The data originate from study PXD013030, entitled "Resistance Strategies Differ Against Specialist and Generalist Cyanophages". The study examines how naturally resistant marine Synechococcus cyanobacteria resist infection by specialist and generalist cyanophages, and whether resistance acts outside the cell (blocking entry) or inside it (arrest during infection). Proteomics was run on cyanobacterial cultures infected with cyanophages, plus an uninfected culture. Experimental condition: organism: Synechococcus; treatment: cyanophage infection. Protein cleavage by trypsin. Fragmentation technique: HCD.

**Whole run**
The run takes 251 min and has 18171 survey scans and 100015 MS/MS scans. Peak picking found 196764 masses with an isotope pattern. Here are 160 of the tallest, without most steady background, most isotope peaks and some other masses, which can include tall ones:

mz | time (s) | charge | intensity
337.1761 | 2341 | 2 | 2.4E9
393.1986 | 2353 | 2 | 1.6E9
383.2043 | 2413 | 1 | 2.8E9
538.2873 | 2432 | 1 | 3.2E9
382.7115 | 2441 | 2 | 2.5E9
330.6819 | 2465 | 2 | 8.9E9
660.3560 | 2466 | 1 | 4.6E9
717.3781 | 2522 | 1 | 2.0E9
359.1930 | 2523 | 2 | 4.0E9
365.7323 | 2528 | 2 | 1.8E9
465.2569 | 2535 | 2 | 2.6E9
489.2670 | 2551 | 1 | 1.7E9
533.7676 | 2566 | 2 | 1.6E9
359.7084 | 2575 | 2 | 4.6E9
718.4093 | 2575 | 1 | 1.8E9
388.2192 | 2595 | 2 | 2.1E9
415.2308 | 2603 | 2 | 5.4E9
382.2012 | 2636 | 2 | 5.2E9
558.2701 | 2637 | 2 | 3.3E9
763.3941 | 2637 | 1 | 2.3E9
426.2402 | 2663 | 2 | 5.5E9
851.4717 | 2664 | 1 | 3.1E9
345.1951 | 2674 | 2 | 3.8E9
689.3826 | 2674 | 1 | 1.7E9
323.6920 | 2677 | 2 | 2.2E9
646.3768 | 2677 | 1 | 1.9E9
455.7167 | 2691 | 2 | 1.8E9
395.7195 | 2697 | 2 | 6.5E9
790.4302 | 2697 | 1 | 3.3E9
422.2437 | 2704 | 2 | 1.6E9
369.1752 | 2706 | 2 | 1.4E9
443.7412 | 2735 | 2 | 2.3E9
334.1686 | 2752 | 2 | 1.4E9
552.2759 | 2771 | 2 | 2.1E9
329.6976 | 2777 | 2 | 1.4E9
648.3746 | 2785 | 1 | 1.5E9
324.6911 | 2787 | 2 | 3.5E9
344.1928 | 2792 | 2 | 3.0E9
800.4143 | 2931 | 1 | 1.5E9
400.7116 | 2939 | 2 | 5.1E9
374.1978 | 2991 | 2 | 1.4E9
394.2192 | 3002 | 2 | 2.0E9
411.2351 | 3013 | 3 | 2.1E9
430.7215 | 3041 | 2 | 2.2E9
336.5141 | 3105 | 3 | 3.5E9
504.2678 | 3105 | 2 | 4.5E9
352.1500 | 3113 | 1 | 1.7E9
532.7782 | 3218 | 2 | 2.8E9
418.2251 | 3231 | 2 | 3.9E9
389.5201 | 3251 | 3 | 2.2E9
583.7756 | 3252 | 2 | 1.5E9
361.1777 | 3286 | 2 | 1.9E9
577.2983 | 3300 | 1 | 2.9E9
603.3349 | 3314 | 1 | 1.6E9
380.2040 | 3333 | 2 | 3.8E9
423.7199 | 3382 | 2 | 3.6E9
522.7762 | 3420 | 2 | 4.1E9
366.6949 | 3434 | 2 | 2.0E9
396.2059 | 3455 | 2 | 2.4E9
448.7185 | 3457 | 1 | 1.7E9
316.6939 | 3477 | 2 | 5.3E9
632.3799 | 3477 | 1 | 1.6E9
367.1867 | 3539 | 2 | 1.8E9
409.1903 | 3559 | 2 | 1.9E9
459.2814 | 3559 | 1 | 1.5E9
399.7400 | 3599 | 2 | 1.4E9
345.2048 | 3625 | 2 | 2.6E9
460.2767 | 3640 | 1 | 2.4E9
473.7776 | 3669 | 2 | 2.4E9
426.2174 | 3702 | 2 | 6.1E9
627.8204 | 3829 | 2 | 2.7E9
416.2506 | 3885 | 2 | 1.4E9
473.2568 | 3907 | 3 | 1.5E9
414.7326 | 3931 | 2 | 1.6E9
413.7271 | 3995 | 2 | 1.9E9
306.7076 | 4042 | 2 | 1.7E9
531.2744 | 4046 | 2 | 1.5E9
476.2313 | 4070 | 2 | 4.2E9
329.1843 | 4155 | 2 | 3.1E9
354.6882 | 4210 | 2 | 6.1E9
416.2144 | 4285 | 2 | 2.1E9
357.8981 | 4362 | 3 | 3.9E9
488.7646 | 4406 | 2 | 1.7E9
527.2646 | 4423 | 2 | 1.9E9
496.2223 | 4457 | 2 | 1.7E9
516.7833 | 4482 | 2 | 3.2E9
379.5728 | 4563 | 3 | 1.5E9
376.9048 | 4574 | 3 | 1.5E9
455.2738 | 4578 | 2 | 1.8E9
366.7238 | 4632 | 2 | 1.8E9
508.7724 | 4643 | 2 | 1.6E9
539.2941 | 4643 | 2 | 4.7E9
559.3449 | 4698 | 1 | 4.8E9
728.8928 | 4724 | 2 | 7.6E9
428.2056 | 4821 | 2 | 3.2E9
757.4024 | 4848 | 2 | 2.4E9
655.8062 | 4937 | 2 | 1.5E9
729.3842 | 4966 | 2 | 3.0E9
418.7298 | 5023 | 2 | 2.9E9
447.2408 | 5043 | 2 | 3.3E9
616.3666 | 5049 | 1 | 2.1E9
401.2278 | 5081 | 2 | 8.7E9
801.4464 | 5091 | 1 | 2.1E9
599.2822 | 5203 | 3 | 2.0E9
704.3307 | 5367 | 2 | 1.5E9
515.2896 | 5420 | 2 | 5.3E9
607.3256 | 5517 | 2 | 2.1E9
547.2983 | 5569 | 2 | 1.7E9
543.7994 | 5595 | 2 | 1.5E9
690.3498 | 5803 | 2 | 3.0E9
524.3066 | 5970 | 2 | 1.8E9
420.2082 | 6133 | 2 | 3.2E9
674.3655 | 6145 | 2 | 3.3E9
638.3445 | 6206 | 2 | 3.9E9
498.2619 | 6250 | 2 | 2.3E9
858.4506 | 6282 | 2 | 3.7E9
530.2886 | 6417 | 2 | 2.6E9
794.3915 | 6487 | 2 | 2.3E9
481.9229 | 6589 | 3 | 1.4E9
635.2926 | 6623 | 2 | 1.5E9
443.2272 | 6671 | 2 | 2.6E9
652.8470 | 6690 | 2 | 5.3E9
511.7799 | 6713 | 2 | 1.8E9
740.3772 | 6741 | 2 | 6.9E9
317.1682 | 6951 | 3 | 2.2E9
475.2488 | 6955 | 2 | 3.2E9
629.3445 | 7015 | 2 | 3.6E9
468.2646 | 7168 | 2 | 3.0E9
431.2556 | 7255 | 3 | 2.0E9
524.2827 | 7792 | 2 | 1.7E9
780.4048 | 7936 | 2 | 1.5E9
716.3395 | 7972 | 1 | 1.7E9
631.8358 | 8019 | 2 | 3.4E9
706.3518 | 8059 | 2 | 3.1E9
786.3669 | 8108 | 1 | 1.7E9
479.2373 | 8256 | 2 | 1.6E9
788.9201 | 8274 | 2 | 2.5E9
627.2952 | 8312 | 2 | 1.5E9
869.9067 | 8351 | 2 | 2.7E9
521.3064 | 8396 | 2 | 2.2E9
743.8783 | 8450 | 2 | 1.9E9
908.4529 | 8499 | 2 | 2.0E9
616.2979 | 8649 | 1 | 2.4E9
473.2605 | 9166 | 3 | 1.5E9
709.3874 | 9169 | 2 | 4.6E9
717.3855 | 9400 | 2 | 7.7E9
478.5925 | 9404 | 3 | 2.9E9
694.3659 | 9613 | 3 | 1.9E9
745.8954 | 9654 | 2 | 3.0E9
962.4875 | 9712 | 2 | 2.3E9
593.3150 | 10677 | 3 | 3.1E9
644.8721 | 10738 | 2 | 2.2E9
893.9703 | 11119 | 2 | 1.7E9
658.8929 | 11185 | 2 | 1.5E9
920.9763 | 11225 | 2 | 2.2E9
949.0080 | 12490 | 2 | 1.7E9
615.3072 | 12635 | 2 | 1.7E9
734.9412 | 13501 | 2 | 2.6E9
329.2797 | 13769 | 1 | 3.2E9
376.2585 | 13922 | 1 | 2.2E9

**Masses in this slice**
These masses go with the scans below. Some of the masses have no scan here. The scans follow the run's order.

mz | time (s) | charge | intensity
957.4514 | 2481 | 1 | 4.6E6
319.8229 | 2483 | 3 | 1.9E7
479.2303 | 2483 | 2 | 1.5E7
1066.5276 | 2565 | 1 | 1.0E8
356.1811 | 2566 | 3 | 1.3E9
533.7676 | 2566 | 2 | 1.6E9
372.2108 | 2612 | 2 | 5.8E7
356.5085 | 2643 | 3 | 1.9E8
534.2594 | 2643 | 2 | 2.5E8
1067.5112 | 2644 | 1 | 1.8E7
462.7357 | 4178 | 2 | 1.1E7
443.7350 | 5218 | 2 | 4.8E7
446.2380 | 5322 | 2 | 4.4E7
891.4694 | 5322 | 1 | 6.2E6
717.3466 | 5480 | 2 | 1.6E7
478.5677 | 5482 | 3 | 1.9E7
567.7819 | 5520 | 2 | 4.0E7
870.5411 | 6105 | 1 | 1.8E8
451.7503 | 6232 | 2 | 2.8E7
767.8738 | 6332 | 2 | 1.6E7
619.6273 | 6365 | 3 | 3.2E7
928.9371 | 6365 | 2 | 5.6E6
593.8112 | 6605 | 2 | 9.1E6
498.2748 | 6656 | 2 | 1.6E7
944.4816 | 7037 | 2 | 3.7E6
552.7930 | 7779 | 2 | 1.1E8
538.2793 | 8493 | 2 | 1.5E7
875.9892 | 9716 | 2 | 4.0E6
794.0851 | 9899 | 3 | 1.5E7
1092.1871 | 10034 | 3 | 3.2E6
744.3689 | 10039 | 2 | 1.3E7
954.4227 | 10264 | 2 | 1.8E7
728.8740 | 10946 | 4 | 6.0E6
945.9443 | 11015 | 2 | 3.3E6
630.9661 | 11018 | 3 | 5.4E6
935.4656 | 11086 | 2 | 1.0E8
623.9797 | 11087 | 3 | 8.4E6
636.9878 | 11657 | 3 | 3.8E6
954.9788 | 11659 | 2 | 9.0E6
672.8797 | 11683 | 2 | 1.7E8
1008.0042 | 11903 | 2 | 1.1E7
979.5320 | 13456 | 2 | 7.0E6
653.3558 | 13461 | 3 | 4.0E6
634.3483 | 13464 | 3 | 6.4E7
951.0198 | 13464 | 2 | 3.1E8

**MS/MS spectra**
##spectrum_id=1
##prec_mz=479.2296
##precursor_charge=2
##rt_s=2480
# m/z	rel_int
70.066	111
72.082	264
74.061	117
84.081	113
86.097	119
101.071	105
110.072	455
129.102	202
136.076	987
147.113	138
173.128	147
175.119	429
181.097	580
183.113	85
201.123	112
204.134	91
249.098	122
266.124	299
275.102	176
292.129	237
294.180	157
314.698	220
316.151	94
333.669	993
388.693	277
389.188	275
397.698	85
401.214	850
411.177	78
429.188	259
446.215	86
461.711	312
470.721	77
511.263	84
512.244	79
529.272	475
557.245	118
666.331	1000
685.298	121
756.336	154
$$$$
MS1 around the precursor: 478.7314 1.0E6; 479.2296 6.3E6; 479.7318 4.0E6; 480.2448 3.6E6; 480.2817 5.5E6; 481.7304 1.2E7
Labelled peaks:
y1 +R: 175.119
y3 +PE: 401.214
y4 +Q: 529.272
y5 +H: 666.331
y5²⁺: 333.669
y6²⁺ +Q: 397.698
b2 +YQ: 292.129
b3 +H: 429.188
b4 +Q: 557.245
y4-H2O: 511.263
y4-NH3: 512.244
y6-H2O²⁺: 388.693
y6-NH3²⁺: 389.188
b2-NH3: 275.102
b3-H2O: 411.177
precursor-NH3²⁺: 470.721
QH internal: 266.124
Imm-P: 70.066
Imm-Q: 101.071
Imm-H: 110.072
Imm-Y: 136.076
Candidates, best first:
#1 YQHQPER: high

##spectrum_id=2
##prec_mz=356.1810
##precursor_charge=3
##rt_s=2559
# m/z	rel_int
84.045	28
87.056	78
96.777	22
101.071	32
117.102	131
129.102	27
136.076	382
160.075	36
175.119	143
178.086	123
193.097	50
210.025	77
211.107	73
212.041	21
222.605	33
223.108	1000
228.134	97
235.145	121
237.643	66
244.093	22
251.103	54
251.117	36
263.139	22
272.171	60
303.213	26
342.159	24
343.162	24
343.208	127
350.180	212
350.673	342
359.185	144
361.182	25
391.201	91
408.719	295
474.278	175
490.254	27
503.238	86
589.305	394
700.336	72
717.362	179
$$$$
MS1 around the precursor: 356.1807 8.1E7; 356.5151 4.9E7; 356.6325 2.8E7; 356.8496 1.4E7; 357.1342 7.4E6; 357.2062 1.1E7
Labelled peaks:
y1 +R: 175.119
y2 +K: 303.213
y4 +GN: 474.278
y4²⁺: 237.643
y5 +D: 589.305
y6 +Q: 717.362
y6²⁺: 359.185
y7²⁺ +V: 408.719
y8²⁺ +Y: 490.254
b2 +SY: 251.103
y6-NH3: 700.336
y6-NH3²⁺: 350.673
a2: 223.108
precursor-H2O³⁺: 350.180
VQ internal: 228.134
YV-CO internal: 235.145
QD internal: 244.093
YV internal: 263.139
VQD internal: 343.162
Imm-Q-NH3: 84.045
Imm-N: 87.056
Imm-Q: 101.071
Imm-Y: 136.076
Candidates, best first:
#1 SYVQDGNKR: high

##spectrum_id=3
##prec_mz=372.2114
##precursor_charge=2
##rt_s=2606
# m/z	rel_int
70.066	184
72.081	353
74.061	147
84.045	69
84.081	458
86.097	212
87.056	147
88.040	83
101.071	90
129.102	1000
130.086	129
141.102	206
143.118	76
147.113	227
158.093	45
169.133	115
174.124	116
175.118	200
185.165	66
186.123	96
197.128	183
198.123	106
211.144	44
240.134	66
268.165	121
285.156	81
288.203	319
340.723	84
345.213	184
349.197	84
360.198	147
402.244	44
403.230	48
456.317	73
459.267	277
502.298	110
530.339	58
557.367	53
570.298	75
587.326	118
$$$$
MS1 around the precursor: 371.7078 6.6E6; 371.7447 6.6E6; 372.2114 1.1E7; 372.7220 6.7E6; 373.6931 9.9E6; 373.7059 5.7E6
Labelled peaks: none
Candidates, best first: no peptide assigned

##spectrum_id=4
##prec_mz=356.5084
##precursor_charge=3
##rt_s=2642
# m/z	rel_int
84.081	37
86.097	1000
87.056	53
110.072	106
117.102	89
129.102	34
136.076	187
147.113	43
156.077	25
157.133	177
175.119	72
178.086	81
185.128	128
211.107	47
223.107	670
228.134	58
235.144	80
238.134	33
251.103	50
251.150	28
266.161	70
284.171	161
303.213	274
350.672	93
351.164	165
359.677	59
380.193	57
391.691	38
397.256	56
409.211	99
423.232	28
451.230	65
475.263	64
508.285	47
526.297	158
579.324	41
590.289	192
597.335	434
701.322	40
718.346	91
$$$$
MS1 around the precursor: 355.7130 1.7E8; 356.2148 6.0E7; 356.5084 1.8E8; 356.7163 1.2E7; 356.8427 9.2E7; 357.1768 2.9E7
Against scan 2, the neutral mass is about 0.98 Da heavier. The peaks in common include that scan's b2, y1 and y2. Shifted by that mass, divided by the ion's charge: that scan's y4 to 475.263, y4²⁺ to 238.134, y5 to 590.289, y6 to 718.346, y6²⁺ to 359.677.
Labelled peaks:
y1 +R: 175.119
y2 +K: 303.213
y4 +GN[Deamidated]: 475.263
y4²⁺: 238.134
y5 +D: 590.289
y6 +Q: 718.346
y6²⁺: 359.677
y7²⁺ +V: 409.211
b2 +SY: 251.103
y6-NH3: 701.322
y6-H2O²⁺: 350.672
y6-NH3²⁺: 351.164
a2: 223.107
Imm-K-NH3: 84.081
Imm-Y: 136.076
Candidates, best first:
#1 SYVQDGN[Deamidated]KR: high

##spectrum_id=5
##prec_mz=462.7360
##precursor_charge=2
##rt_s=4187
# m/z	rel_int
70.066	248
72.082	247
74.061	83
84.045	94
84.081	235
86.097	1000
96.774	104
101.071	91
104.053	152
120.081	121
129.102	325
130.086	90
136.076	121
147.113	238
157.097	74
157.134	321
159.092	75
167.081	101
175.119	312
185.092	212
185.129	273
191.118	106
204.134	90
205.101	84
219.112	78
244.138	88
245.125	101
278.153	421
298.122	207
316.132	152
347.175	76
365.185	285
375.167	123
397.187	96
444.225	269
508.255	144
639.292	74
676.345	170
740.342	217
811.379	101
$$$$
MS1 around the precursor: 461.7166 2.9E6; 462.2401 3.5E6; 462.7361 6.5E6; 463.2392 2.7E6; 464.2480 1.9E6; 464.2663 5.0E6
Labelled peaks:
y1 +R: 175.119
y4 +M[Oxidation]VS: 508.255
y5 +M: 639.292
y6 +T: 740.342
y7 +A: 811.379
b2 +LA: 185.129
y2-H2O: 244.138
y2-NH3: 245.125
y6-CH4SO: 676.345
y7-H2O²⁺: 397.187
a2: 157.134
Imm-V: 72.082
Imm-T: 74.061
Imm-L/I: 86.097
Imm-M: 104.053
Candidates, best first:
#1 LATMM[Oxidation]VSR: fairly high

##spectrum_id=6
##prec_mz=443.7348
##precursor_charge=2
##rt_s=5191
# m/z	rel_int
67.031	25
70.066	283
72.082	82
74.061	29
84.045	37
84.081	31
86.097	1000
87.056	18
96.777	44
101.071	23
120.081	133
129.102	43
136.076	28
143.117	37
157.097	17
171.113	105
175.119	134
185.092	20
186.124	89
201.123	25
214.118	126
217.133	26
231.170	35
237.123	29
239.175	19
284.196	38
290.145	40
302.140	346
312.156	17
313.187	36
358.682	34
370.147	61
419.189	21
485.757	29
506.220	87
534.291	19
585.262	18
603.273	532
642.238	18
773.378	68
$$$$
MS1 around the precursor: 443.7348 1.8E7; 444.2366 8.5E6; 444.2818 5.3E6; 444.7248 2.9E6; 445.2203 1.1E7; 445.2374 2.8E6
Labelled peaks:
y1 +R: 175.119
y2 +D: 290.145
y3 +E: 419.189
y4 +S: 506.220
y5 +P: 603.273
y5²⁺: 302.140
y6²⁺ +L: 358.682
y7 +G: 773.378
b2 +LG: 171.113
b3 +L: 284.196
y5-H2O: 585.262
a2: 143.117
PS-CO internal: 157.097
PS internal: 185.092
Imm-P: 70.066
Imm-E-H2O: 84.045
Imm-L/I: 86.097
Candidates, best first:
#1 LGLPSEDR: high

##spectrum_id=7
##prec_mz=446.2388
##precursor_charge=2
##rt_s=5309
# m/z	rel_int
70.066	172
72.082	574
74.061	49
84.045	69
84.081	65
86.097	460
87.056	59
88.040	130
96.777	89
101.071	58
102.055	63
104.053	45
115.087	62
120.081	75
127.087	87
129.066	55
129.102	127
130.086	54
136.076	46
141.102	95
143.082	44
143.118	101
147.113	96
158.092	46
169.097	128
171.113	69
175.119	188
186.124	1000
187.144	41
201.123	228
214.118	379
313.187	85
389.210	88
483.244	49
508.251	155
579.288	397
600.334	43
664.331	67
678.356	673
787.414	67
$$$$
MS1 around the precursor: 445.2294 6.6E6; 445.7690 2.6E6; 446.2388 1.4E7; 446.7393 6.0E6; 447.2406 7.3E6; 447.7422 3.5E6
Labelled peaks:
y1 +R: 175.119
y4 +GFE: 508.251
y5 +A: 579.288
y6 +V: 678.356
b2 +NV: 214.118
b3 +V: 313.187
y1-NH3: 158.092
a1: 87.056
a2: 186.124
AG-CO internal: 101.071
AG internal: 129.066
VA-CO internal: 143.118
VA internal: 171.113
Imm-V: 72.082
Imm-E-H2O: 84.045
Imm-E: 102.055
Imm-F: 120.081
Candidates, best first:
#1 NVVAGFER: high

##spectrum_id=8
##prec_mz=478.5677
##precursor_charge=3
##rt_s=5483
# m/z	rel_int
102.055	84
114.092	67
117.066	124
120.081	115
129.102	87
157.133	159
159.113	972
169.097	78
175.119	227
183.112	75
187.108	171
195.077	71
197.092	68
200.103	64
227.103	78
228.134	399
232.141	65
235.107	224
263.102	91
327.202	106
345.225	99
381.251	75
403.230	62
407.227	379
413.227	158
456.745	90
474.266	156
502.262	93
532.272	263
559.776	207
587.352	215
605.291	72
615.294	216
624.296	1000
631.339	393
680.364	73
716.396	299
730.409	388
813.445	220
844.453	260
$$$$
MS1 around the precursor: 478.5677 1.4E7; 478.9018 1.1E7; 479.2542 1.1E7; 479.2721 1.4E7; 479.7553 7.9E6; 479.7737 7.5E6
Labelled peaks:
y1 +R: 175.119
y5: 605.291
y8²⁺ +RLE: 502.262
y9²⁺ +D: 559.776
y10²⁺ +E: 624.296
b2 +SV: 187.108
y10-H2O²⁺: 615.294
b2-H2O: 169.097
a2: 159.113
Imm-E: 102.055
Candidates, best first:
#1 SVEDRLETEAER: fairly high
Looks chimeric with: INVVEVER/2 at m/z 479.27, with b2 228.134, b3 327.202, y3 403.230, y4 532.272, y5 631.339, y6 730.409, y7 844.453

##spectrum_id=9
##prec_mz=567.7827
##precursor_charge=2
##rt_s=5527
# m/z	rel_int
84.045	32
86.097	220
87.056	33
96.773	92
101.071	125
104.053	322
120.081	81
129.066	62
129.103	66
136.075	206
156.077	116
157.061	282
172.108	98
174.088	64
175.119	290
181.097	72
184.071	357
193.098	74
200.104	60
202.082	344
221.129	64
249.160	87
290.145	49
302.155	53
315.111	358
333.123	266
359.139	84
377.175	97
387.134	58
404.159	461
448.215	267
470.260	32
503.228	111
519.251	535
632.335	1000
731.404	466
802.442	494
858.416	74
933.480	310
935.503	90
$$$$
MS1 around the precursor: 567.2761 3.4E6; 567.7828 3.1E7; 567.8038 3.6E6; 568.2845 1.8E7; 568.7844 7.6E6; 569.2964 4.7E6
Labelled peaks:
y1 +R: 175.119
y2 +D: 290.145
y3 +S: 377.175
y4 +A: 448.215
y5 +A: 519.251
y6 +L: 632.335
y7 +V: 731.404
y8 +A: 802.442
y9 +M: 933.480
b2 +[Carbamidomethyl]-GS: 202.082
b3 +M: 333.123
b4 +A: 404.159
b5 +V: 503.228
b2-H2O: 184.071
b3-H2O: 315.111
a1: 87.056
a2: 174.088
MAV internal: 302.155
Imm-L/I: 86.097
Imm-M: 104.053
Candidates, best first:
#1 [Carbamidomethyl]-GSMAVLAASDR: medium

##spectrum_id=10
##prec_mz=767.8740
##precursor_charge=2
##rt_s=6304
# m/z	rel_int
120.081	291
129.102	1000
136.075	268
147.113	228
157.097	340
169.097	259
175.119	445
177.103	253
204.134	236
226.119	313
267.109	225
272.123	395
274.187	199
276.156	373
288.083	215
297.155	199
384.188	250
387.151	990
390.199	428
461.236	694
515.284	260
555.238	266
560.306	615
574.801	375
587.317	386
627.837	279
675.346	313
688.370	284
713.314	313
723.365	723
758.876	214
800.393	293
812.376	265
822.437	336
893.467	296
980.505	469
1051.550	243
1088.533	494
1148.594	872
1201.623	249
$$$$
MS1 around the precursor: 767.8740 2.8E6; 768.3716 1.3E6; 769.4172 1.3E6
Labelled peaks:
y2 +KE: 276.156
y3 +N: 390.199
y4 +A: 461.236
y5 +V: 560.306
y6 +Y: 723.365
y7 +V: 822.437
y8 +A: 893.467
y9 +S: 980.505
y10 +A: 1051.550
y11 +P: 1148.594
y11²⁺: 574.801
b2 +VG: 157.097
b3 +D: 272.123
b4 +D: 387.151
b6 +PA: 555.238
b8 +SA: 713.314
b9 +V: 812.376
a2: 129.102
precursor-H2O²⁺: 758.876
PA internal: 169.097
GDD internal: 288.083
Imm-Y: 136.075
Candidates, best first:
#1 VGDDPASAVYVANKE: high

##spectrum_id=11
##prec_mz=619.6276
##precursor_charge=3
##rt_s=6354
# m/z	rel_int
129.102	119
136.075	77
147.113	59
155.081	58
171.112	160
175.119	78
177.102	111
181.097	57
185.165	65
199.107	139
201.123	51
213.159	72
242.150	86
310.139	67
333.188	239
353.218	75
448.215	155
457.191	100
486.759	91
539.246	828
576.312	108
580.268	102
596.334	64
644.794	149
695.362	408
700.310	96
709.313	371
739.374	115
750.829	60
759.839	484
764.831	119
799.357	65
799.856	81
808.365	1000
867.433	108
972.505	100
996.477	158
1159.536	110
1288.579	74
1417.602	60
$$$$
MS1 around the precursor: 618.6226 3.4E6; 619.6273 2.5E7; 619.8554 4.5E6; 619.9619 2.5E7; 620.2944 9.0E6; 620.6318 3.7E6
Labelled peaks:
y1 +R: 175.119
y3 +GT: 333.188
y4 +D: 448.215
y5 +K: 576.312
y6 +Y: 739.374
y7 +Q: 867.433
y8 +E: 996.477
y9 +Y: 1159.536
y9²⁺: 580.268
y10 +E: 1288.579
y10²⁺: 644.794
y11²⁺ +E: 709.313
y12²⁺ +T: 759.839
y13²⁺ +P: 808.365
y13³⁺: 539.246
b3 +AGI: 242.150
y11-H2O²⁺: 700.310
y12-H2O²⁺: 750.829
y13-H2O²⁺: 799.357
y13-NH3²⁺: 799.856
GI internal: 171.112
PT-H2O internal: 181.097
PT internal: 199.107
PTEE internal: 457.191
Imm-Y: 136.075
Candidates, best first:
#1 AGIPTEEYEQYKDGTR: high

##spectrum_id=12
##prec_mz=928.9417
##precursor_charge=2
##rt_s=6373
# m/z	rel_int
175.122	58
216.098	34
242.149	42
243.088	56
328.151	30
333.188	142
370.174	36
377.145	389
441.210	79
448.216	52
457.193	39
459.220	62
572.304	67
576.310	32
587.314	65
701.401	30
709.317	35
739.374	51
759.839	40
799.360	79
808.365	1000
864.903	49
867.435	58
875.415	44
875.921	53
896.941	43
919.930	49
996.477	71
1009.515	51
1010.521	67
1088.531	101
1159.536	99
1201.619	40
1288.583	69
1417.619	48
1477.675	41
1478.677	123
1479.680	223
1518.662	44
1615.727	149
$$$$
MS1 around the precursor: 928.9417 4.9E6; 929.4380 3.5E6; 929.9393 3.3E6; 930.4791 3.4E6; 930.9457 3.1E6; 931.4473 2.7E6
Same neutral mass as scan 11, in a different charge state and at about the same time. The peaks in common include scan 11's y6, y7, y8, y9, y10, y11²⁺, y12²⁺ and y13²⁺.
Labelled peaks:
y1 +R: 175.122
y3 +GT: 333.188
y4 +D: 448.216
y5 +K: 576.310
y6 +Y: 739.374
y7 +Q: 867.435
y8 +E: 996.477
y9 +Y: 1159.536
y10 +E: 1288.583
y11 +E: 1417.619
y11²⁺: 709.317
y12 +T: 1518.662
y12²⁺: 759.839
y13 +P: 1615.727
y13²⁺: 808.365
y14²⁺ +I: 864.903
b3 +AGI: 242.149
y13-H2O²⁺: 799.360
precursor-H2O²⁺: 919.930
PTE internal: 328.151
PTEE internal: 457.193
Candidates, best first:
#1 AGIPTEEYEQYKDGTR: high

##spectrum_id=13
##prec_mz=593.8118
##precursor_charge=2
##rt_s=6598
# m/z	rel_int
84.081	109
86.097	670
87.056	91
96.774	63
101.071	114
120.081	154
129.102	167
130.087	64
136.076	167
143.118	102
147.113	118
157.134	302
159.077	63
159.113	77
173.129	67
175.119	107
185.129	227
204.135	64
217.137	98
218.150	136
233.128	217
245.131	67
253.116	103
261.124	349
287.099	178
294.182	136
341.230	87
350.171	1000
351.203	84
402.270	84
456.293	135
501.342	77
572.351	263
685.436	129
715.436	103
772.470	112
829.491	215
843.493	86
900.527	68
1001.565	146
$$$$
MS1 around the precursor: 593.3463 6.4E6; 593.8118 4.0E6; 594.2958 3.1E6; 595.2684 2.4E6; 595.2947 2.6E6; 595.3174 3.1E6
Labelled peaks:
y1 +R: 175.119
y6: 572.351
y7 +I: 685.436
y8 +S: 772.470
y9 +G: 829.491
y10 +A: 900.527
b3 +DGN: 287.099
Imm-L/I: 86.097
Imm-N: 87.056
Candidates, best first:
#1 DGNAGSIGGLVAR: high

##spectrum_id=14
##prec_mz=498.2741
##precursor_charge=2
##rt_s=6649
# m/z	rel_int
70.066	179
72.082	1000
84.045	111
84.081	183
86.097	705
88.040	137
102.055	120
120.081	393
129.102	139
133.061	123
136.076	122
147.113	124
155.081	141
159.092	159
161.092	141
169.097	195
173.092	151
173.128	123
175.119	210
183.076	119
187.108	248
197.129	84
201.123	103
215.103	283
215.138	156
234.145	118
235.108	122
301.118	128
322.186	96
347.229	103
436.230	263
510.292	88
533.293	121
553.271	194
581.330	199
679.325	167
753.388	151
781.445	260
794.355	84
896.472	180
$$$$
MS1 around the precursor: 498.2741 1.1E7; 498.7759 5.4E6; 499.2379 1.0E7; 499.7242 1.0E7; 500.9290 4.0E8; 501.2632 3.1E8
Labelled peaks:
y1 +K: 147.113
y2 +S: 234.145
y3 +L: 347.229
y4 +Y: 510.292
y5 +A: 581.330
y7 +SL: 781.445
y8 +D: 896.472
b2 +VD: 215.103
y1-H2O: 129.102
a2: 187.108
SL-CO internal: 173.128
SL internal: 201.123
AY internal: 235.108
Imm-V: 72.082
Imm-K-NH3: 84.081
Imm-L/I: 86.097
Imm-D: 88.040
Imm-Y: 136.076
Candidates, best first:
#1 VDSLAYLSK: high

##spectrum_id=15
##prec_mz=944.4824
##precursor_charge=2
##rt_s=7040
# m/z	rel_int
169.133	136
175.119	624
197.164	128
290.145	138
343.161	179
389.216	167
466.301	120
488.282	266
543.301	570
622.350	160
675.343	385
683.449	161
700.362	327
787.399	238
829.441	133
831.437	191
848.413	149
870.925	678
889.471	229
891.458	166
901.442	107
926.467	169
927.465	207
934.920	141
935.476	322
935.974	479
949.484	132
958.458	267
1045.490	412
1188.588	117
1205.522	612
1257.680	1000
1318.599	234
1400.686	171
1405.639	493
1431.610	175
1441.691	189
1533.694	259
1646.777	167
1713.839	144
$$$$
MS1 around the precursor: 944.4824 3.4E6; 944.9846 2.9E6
Labelled peaks:
y1 +R: 175.119
y2 +D: 290.145
y3 +V: 389.216
y4 +V: 488.282
y6 +PD: 700.362
y7 +S: 787.399
y8 +N: 901.442
y9 +G: 958.458
y10 +S: 1045.490
y11 +C[Carbamidomethyl]: 1205.522
y12 +L: 1318.599
y13 +S: 1405.639
y14 +Q: 1533.694
y15 +L: 1646.777
b6: 683.449
b11: 1188.588
b13 +PD: 1400.686
b16 +VVD: 1713.839
b4-NH3: 466.301
b16-H2O²⁺: 848.413
precursor-H2O²⁺: 935.476
precursor-NH3²⁺: 935.974
Candidates, best first:
#1 KLLQSLC[Carbamidomethyl]SGNSPDVVDR: high

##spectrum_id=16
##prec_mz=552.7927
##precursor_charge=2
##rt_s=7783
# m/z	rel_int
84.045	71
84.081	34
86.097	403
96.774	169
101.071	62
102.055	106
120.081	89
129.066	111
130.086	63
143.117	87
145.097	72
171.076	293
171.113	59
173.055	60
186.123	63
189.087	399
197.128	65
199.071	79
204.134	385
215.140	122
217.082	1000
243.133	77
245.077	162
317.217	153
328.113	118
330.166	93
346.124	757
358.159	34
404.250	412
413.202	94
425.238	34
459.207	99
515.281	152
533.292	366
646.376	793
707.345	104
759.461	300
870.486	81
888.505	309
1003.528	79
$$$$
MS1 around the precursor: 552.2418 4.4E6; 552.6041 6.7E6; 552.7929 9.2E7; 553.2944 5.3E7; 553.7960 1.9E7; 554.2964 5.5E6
Labelled peaks: none
Candidates, best first: no confident match

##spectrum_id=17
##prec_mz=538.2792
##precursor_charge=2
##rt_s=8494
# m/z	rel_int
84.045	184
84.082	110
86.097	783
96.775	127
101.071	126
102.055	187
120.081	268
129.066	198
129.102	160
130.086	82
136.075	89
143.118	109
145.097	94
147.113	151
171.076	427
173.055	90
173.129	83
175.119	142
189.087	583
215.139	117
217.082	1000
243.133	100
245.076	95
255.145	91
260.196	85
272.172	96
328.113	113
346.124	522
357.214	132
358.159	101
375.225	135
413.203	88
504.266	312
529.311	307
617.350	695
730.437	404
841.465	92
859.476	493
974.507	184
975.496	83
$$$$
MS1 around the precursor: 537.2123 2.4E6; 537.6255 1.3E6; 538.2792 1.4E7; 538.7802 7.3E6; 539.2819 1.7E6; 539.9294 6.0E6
Labelled peaks:
y1 +K: 147.113
y2 +L: 260.196
y3 +S[Formyl]: 375.225
y4 +E: 504.266
y5 +L: 617.350
y6 +I: 730.437
y7 +E: 859.476
y8 +D: 974.507
b2 +TD: 217.082
b3 +E: 346.124
y1-H2O: 129.102
y1-NH3: 130.086
y3-H2O: 357.214
y7-H2O: 841.465
b3-H2O: 328.113
a2: 189.087
EI-CO internal: 215.139
EI internal: 243.133
DE internal: 245.076
DEI internal: 358.159
Imm-E-H2O: 84.045
Imm-K-NH3: 84.082
Imm-L/I: 86.097
Imm-E: 102.055
Candidates, best first:
#1 TDEILES[Formyl]LK: fairly high

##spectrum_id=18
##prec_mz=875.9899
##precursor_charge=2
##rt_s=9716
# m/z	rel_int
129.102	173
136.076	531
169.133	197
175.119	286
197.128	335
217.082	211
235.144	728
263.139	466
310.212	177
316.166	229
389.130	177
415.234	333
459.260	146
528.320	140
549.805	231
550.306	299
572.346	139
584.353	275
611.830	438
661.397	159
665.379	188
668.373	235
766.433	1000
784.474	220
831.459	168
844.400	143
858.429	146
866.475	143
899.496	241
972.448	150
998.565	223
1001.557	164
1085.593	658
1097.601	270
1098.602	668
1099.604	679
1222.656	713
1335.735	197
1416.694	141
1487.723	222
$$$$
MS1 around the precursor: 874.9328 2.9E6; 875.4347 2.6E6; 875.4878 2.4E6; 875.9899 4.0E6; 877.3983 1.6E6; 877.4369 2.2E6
Labelled peaks:
y1 +R: 175.119
y5: 584.353
y7 +SL: 784.474
y8 +D: 899.496
y9 +V: 998.565
y10 +S: 1085.593
y11 +H: 1222.656
y11²⁺: 611.830
y12 +I: 1335.735
y12²⁺: 668.373
y14²⁺ +PV: 766.433
b3 +AFP: 316.166
b4 +V: 415.234
b5 +I: 528.320
b6 +H: 665.379
y15-NH3²⁺: 831.459
precursor-H2O²⁺: 866.475
PV-CO internal: 169.133
PV internal: 197.128
PVI internal: 310.212
Candidates, best first:
#1 AFPVIHSVDSLPLAQR isolated at M+1: high

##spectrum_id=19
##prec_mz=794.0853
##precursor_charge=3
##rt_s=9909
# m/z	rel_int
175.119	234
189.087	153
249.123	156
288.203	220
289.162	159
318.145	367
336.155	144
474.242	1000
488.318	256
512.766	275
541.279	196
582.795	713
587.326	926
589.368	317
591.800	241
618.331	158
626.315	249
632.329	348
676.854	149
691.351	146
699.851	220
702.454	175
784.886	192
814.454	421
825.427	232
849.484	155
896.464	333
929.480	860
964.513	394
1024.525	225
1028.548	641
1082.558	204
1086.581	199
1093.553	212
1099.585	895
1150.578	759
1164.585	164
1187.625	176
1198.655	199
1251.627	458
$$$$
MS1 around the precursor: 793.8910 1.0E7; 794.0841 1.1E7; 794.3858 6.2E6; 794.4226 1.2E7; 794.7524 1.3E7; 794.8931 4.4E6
Labelled peaks:
y1 +R: 175.119
y2 +N: 289.162
y4 +GQ: 474.242
y5 +L: 587.326
y7 +NI: 814.454
y8 +D: 929.480
y9 +V: 1028.548
y10 +A: 1099.585
y11 +V: 1198.655
b8: 825.427
b9 +A: 896.464
b10 +Q: 1024.525
b10²⁺: 512.766
b11²⁺ +G: 541.279
b12²⁺ +T: 591.800
b14²⁺ +VA: 676.854
y10-NH3: 1082.558
b12-H2O: 1164.585
b12-H2O²⁺: 582.795
b13-H2O²⁺: 632.329
Candidates, best first:
#1 LM[Oxidation]LAHTAAAQGTVAVDNILGQNR: high
Looks chimeric with: TSFTGEDM[Oxidation]LTTVLR/2 at m/z 793.89, with b2 189.087, y2 288.203, b3 336.155, y4 488.318, y5 589.368, y6 702.454, y7 849.484, y8 964.513, y9 1093.553, y10 1150.578, y11 1251.627

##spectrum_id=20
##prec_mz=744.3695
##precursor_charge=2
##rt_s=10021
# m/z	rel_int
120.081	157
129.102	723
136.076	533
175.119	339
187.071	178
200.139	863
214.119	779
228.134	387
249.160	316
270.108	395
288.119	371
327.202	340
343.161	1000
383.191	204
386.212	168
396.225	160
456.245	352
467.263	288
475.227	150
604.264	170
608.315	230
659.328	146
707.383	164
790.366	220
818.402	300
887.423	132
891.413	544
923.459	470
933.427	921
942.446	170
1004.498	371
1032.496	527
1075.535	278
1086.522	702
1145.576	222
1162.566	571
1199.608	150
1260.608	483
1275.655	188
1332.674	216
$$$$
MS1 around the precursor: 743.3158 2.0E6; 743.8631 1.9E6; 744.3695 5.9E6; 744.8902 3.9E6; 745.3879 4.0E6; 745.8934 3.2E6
Labelled peaks:
y1 +R: 175.119
y4 +QGD: 475.227
y5 +E: 604.264
y7 +TI: 818.402
y8 +D: 933.427
y9 +V: 1032.496
y10 +L: 1145.576
y11 +D: 1260.608
b2 +[Carbamidomethyl]-GL: 228.134
b3 +D: 343.161
b4 +L: 456.245
a2: 200.139
Candidates, best first:
#1 [Carbamidomethyl]-GLDLVDTIEQGDR: medium

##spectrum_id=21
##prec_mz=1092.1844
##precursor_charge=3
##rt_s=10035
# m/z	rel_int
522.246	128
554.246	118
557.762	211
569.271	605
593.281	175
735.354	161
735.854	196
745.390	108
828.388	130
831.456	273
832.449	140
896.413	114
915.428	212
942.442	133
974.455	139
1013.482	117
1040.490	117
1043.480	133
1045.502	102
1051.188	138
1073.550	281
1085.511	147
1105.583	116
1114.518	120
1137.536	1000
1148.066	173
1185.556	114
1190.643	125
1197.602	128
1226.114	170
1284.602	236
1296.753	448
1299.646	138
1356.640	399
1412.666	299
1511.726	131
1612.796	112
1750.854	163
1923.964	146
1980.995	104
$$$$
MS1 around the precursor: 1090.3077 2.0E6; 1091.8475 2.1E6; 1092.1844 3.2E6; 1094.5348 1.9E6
Labelled peaks: none
Candidates, best first: no reliable match

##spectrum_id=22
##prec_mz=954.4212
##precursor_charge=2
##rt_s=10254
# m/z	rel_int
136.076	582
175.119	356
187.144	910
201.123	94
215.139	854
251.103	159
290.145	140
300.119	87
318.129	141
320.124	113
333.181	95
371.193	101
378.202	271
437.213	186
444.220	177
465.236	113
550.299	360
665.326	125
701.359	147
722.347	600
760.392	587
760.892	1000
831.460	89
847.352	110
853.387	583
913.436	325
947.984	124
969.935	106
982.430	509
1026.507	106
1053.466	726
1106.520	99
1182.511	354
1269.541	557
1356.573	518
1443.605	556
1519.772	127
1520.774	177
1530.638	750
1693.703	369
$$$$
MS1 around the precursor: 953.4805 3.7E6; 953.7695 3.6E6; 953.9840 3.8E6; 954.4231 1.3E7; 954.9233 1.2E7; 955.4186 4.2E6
Labelled peaks:
y1 +R: 175.119
y2 +D: 290.145
y3 +F: 437.213
y4 +L: 550.299
y5 +D: 665.326
y6 +G: 722.347
y7 +M: 853.387
y8 +E: 982.430
y9 +A: 1053.466
y10 +E: 1182.511
y11 +S: 1269.541
y12 +S: 1356.573
y13 +S: 1443.605
y14 +S: 1530.638
y15 +Y: 1693.703
y15²⁺: 847.352
b2 +TL: 215.139
b3 +Y: 378.202
b4 +S: 465.236
a2: 187.144
YS internal: 251.103
Imm-Y: 136.076
Candidates, best first:
#1 TLYSSSSEAEMGDLFDR: high

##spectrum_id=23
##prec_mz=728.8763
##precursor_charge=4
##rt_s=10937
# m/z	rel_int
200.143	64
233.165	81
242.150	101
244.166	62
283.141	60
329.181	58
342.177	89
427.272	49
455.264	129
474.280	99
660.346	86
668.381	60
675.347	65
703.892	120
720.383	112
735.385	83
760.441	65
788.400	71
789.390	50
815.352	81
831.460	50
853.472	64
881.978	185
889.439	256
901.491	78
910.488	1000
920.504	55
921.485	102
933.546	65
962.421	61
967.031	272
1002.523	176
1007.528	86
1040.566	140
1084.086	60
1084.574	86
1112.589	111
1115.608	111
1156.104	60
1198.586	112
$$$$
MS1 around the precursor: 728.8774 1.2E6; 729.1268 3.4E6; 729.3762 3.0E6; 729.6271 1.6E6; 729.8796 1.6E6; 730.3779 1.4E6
Labelled peaks:
y4: 474.280
y6 +AD: 660.346
y8 +FI: 920.504
y9 +S: 1007.528
y12²⁺ +SLK: 668.381
y13²⁺ +A: 703.892
y14²⁺ +L: 760.441
y16²⁺ +GE: 853.472
y17²⁺ +G: 881.978
y18²⁺ +G: 910.488
y19²⁺ +I: 967.031
y20²⁺ +F: 1040.566
y21²⁺ +S: 1084.086
y22²⁺ +G: 1112.589
y23²⁺ +S: 1156.104
b3 +AAV: 242.150
b4 +S: 329.181
y18-H2O²⁺: 901.491
b10-H2O: 815.352
b11-H2O: 962.421
Candidates, best first:
#1 AAVSADSSGSFIGGGELASLKSFIADGNKR: high

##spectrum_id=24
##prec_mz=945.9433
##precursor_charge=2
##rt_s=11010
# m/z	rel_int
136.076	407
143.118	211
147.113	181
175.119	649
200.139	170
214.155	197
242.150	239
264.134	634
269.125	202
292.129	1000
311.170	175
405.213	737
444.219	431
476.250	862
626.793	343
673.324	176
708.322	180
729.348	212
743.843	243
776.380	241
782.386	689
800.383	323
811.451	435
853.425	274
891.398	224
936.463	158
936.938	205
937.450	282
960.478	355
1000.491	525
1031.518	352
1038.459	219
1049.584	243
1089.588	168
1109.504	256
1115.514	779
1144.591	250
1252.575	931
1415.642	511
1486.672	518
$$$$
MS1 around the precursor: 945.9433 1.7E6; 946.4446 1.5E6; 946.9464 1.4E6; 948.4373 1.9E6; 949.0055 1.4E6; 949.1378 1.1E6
Labelled peaks:
y1 +R: 175.119
y6: 782.386
y7 +A: 853.425
y8 +F: 1000.491
y9 +D: 1115.514
y10 +H: 1252.575
y10²⁺: 626.793
y11 +Y: 1415.642
y11²⁺: 708.322
y12 +A: 1486.672
y12²⁺: 743.843
y13²⁺ +I: 800.383
b2 +[Carbamidomethyl]-SF: 292.129
b3 +I: 405.213
b4 +A: 476.250
b6 +YH: 776.380
b7 +D: 891.398
b8 +F: 1038.459
b9 +A: 1109.504
a2: 264.134
precursor-H2O²⁺: 936.938
Imm-Y: 136.076
Candidates, best first:
#1 [Carbamidomethyl]-SFIAYHDFAPYFAER: medium

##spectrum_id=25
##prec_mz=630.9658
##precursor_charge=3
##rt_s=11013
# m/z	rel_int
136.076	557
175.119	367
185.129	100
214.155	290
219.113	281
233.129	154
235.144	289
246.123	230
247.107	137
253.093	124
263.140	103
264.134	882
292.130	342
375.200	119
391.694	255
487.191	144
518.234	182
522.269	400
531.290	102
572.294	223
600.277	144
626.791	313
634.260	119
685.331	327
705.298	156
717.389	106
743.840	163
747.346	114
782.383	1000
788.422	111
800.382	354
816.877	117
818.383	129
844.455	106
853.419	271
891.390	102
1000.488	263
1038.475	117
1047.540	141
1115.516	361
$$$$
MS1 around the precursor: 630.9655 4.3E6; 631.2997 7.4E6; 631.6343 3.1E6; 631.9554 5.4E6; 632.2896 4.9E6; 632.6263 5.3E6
Labelled peaks:
y1 +R: 175.119
y3 +AE: 375.200
y4 +F: 522.269
y5 +Y: 685.331
y6 +P: 782.383
y6²⁺: 391.694
y7 +A: 853.419
y8 +F: 1000.488
y9 +D: 1115.516
y10²⁺ +H: 626.791
y12²⁺ +AY: 743.840
y13²⁺ +I: 800.382
b2 +[Carbamidomethyl]-SF: 292.130
b8: 1038.475
a2: 264.134
IA internal: 185.129
FA internal: 219.113
HD internal: 253.093
AYHD internal: 487.191
Imm-Y: 136.076
Candidates, best first:
#1 [Carbamidomethyl]-SFIAYHDFAPYFAER: low

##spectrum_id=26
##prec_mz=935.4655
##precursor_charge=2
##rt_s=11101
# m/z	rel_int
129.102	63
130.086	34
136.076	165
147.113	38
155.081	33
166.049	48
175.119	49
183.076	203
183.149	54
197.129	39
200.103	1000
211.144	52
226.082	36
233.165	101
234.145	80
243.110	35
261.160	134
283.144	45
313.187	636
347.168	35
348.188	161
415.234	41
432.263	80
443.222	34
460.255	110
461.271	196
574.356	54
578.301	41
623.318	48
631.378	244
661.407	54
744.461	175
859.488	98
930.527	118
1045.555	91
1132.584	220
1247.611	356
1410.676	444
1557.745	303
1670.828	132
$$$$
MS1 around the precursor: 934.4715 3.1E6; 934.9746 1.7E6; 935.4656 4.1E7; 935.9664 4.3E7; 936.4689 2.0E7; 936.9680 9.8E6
Labelled peaks:
y1 +K: 147.113
y2 +S: 234.145
y3 +N: 348.188
y4 +L: 461.271
y5 +L: 574.356
y6 +G: 631.378
y7 +L: 744.461
y8 +D: 859.488
y9 +A: 930.527
y10 +D: 1045.555
y11 +S: 1132.584
y12 +D: 1247.611
y13 +Y: 1410.676
y14 +F: 1557.745
y15 +L: 1670.828
b2 +AQ: 200.103
b3 +L: 313.187
b4 +F: 460.255
b5 +Y: 623.318
y1-H2O: 129.102
y1-NH3: 130.086
b2-NH3: 183.076
a4: 432.263
LF-CO internal: 233.165
LF internal: 261.160
Imm-Y: 136.076
Candidates, best first:
#1 AQLFYDSDADLGLLNSK: high

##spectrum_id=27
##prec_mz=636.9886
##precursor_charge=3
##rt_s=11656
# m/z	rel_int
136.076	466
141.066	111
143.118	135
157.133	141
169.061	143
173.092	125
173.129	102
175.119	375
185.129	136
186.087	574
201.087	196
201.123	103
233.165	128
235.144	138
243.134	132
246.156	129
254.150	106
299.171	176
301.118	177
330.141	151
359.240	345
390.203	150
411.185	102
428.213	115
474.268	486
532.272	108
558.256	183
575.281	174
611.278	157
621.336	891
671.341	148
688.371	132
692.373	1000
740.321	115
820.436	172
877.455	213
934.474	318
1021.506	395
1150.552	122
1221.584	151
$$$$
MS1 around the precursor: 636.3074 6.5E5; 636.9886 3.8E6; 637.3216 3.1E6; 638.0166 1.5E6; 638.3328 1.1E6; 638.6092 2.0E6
Labelled peaks:
y1 +R: 175.119
y2 +A: 246.156
y3 +L: 359.240
y4 +D: 474.268
y5 +F: 621.336
y6 +A: 692.373
y7 +Q: 820.436
y8 +G: 877.455
y9 +G: 934.474
y10 +S: 1021.506
y11 +E: 1150.552
y12 +A: 1221.584
b2 +AN: 186.087
b3 +L: 299.171
b4 +E: 428.213
b5 +F: 575.281
b6 +I: 688.371
b2-NH3: 169.061
b4-NH3: 411.185
b5-NH3: 558.256
b6-NH3: 671.341
IA-CO internal: 157.133
AE-CO internal: 173.092
IA internal: 185.129
AE internal: 201.087
LE internal: 243.134
SGGQ internal: 330.141
LEF internal: 390.203
Candidates, best first:
#1 ANLEFIAESGGQAFDLAR: high

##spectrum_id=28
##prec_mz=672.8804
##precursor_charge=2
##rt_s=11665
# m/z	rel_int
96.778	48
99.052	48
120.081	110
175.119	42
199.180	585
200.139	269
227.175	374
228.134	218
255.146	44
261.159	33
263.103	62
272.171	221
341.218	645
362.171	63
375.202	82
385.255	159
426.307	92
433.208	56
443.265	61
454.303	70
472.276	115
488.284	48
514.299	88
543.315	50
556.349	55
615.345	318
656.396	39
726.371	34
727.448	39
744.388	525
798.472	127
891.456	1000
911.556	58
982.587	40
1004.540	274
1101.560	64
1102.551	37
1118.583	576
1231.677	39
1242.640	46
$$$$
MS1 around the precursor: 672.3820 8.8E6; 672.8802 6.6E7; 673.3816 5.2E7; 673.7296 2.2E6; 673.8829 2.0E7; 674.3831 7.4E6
Labelled peaks:
y1 +R: 175.119
y2 +P: 272.171
y3 +L: 385.255
y4 +E: 514.299
y5 +T: 615.345
y6 +E: 744.388
y7 +F: 891.456
y8 +L: 1004.540
y9 +N: 1118.583
y10 +L: 1231.677
b2 +LL: 227.175
b3 +N: 341.218
b4 +L: 454.303
y2-NH3: 255.146
y6-H2O: 726.371
y9-NH3: 1101.560
a2: 199.180
a4: 426.307
LN-CO internal: 200.139
LN internal: 228.134
LF internal: 261.159
NLF internal: 375.202
LNLF internal: 488.284
Imm-F: 120.081
Candidates, best first:
#1 LLNLFETELPR: high
Looks chimeric with: FDVAIAALAPDLK/2 at m/z 672.38, with b2 263.103, b3 362.171, b4 433.208, y4 472.276, y5 543.315, y6 656.396, y8 798.472, y9 911.556, y10 982.587

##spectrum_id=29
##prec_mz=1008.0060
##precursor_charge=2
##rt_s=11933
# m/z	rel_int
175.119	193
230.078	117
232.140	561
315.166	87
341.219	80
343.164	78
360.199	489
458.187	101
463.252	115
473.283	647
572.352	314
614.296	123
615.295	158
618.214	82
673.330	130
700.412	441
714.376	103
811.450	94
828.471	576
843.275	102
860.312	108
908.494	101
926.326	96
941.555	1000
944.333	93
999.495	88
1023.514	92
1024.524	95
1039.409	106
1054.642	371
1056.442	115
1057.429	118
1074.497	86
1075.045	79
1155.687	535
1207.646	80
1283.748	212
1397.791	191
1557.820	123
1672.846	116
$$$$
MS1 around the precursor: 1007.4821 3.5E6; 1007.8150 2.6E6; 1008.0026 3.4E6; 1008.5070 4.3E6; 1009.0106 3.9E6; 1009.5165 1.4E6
Labelled peaks:
y1 +R: 175.119
y2 +G: 232.140
y3 +Q: 360.199
y4 +L: 473.283
y5 +V: 572.352
y6 +Q: 700.412
y7 +Q: 828.471
y8 +L: 941.555
y9 +I: 1054.642
y10 +T: 1155.687
y11 +Q: 1283.748
y12 +N: 1397.791
y13 +C[Carbamidomethyl]: 1557.820
y14 +D: 1672.846
b3 +GGD: 230.078
b4 +L: 343.164
b5 +D: 458.187
b6 +C[Carbamidomethyl]: 618.214
y7-NH3: 811.450
b10-H2O: 1056.442
b10-NH3: 1057.429
a4: 315.166
precursor-NH3²⁺: 999.495
QVL internal: 341.219
Candidates, best first:
#1 GGDLDC[Carbamidomethyl]NQTILQQVLQGR: high

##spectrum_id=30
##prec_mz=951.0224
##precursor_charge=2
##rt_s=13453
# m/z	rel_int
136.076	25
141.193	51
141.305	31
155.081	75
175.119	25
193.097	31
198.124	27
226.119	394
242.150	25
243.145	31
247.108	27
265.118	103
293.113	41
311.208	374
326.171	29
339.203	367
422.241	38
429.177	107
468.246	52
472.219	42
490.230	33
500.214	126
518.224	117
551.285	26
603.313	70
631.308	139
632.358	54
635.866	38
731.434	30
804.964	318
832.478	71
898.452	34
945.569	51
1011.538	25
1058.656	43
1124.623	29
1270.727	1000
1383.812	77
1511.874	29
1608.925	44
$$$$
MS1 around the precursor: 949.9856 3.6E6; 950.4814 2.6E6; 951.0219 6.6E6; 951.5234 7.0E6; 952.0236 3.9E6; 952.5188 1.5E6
Labelled peaks:
y6: 632.358
y7 +V: 731.434
y8 +T: 832.478
y9 +L: 945.569
y10 +L: 1058.656
y12 +PD: 1270.727
y12²⁺: 635.866
y13 +I: 1383.812
y15 +GA: 1511.874
y16 +P: 1608.925
y16²⁺: 804.964
b2 +EY: 293.113
b5 +PGA: 518.224
b6 +I: 631.308
b4-H2O: 429.177
b5-H2O: 500.214
a2: 265.118
a5: 490.230
a6: 603.313
PG internal: 155.081
PGA internal: 226.119
GAI internal: 242.150
IPD internal: 326.171
PGAI internal: 339.203
PGAIPD internal: 551.285
Imm-Y: 136.076
Candidates, best first:
#1 EYPGAIPDLLTVSGDLIK: fairly high

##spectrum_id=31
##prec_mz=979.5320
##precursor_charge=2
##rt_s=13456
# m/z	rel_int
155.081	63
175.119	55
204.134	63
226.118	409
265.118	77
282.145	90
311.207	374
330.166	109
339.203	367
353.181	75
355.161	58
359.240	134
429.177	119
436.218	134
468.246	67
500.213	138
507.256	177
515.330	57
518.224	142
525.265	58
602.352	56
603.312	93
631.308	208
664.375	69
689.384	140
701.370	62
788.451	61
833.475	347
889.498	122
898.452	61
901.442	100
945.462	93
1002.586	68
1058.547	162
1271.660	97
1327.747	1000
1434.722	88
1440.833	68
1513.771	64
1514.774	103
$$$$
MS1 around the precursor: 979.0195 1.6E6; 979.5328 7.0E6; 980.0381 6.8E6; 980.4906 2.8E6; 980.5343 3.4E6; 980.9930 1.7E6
Labelled peaks:
y1 +K[Carbamidomethyl]: 204.134
y5: 602.352
y6 +S: 689.384
y7 +V: 788.451
y8 +T: 889.498
y9 +L: 1002.586
y12 +PDL: 1327.747
y12²⁺: 664.375
y13 +I: 1440.833
y16²⁺ +PGA: 833.475
b5: 518.224
b6 +I: 631.308
b4-H2O: 429.177
b5-H2O: 500.213
a2: 265.118
a6: 603.312
PG internal: 155.081
PGA internal: 226.118
PGAI internal: 339.203
Candidates, best first:
#1 EYPGAIPDLLTVSGDLIK[Carbamidomethyl]: very low
#2 EYPGAIPDLLTVSGD[Carbamidomethyl]LIK: very low
Same sequence; the site is what is uncertain.

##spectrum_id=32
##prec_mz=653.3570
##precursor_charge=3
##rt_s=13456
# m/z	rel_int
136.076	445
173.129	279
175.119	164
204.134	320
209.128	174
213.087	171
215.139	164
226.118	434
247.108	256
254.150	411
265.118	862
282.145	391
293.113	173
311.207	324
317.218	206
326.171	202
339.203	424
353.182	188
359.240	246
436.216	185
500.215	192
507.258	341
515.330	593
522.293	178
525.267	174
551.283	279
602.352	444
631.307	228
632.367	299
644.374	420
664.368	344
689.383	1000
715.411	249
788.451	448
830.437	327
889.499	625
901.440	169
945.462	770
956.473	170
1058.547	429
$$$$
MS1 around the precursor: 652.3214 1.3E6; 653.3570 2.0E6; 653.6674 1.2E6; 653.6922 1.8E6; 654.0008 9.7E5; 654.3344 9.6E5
Labelled peaks: none
Candidates, best first: unknown

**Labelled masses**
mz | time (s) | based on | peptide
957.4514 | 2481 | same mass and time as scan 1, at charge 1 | YQHQPER
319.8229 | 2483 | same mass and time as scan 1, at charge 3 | YQHQPER
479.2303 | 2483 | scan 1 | YQHQPER
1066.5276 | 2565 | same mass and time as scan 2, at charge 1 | SYVQDGNKR
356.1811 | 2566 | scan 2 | SYVQDGNKR
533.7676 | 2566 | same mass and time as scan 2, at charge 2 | SYVQDGNKR
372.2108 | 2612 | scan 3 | unknown
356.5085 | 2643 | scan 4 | SYVQDGN[Deamidated]KR
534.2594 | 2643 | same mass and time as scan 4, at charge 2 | SYVQDGN[Deamidated]KR
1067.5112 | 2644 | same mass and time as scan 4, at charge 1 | SYVQDGN[Deamidated]KR
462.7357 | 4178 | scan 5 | LATMM[Oxidation]VSR
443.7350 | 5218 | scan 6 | LGLPSEDR
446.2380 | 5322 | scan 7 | NVVAGFER
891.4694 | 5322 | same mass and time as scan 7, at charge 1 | NVVAGFER
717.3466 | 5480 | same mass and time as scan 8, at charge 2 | SVEDRLETEAER
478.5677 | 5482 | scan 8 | SVEDRLETEAER
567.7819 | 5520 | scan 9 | [Carbamidomethyl]-GSMAVLAASDR (uncertain)
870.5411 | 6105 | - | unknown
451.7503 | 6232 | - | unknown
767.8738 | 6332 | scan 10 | VGDDPASAVYVANKE
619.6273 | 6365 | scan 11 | AGIPTEEYEQYKDGTR
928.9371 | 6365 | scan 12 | AGIPTEEYEQYKDGTR
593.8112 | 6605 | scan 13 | DGNAGSIGGLVAR
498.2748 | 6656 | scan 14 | VDSLAYLSK
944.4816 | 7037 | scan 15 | KLLQSLC[Carbamidomethyl]SGNSPDVVDR
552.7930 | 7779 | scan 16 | unknown
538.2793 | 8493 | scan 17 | TDEILES[Formyl]LK
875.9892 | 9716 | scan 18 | AFPVIHSVDSLPLAQR isolated at M+1
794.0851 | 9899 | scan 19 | LM[Oxidation]LAHTAAAQGTVAVDNILGQNR
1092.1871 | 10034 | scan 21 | unknown
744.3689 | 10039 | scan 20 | [Carbamidomethyl]-GLDLVDTIEQGDR (uncertain)
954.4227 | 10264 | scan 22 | TLYSSSSEAEMGDLFDR
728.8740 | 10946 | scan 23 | AAVSADSSGSFIGGGELASLKSFIADGNKR
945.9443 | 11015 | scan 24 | [Carbamidomethyl]-SFIAYHDFAPYFAER (uncertain)
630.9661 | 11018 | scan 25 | [Carbamidomethyl]-SFIAYHDFAPYFAER (uncertain)
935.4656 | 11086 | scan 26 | AQLFYDSDADLGLLNSK
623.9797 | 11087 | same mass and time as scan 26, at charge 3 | AQLFYDSDADLGLLNSK
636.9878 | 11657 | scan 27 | ANLEFIAESGGQAFDLAR
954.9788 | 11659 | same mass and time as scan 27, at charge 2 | ANLEFIAESGGQAFDLAR
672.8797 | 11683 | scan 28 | LLNLFETELPR
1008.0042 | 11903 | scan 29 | GGDLDC[Carbamidomethyl]NQTILQQVLQGR
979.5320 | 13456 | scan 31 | EYPGAIPDLLTVSGDLIK[Carbamidomethyl] (only a guess)
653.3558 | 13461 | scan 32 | unknown
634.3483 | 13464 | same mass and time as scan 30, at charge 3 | EYPGAIPDLLTVSGDLIK
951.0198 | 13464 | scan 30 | EYPGAIPDLLTVSGDLIK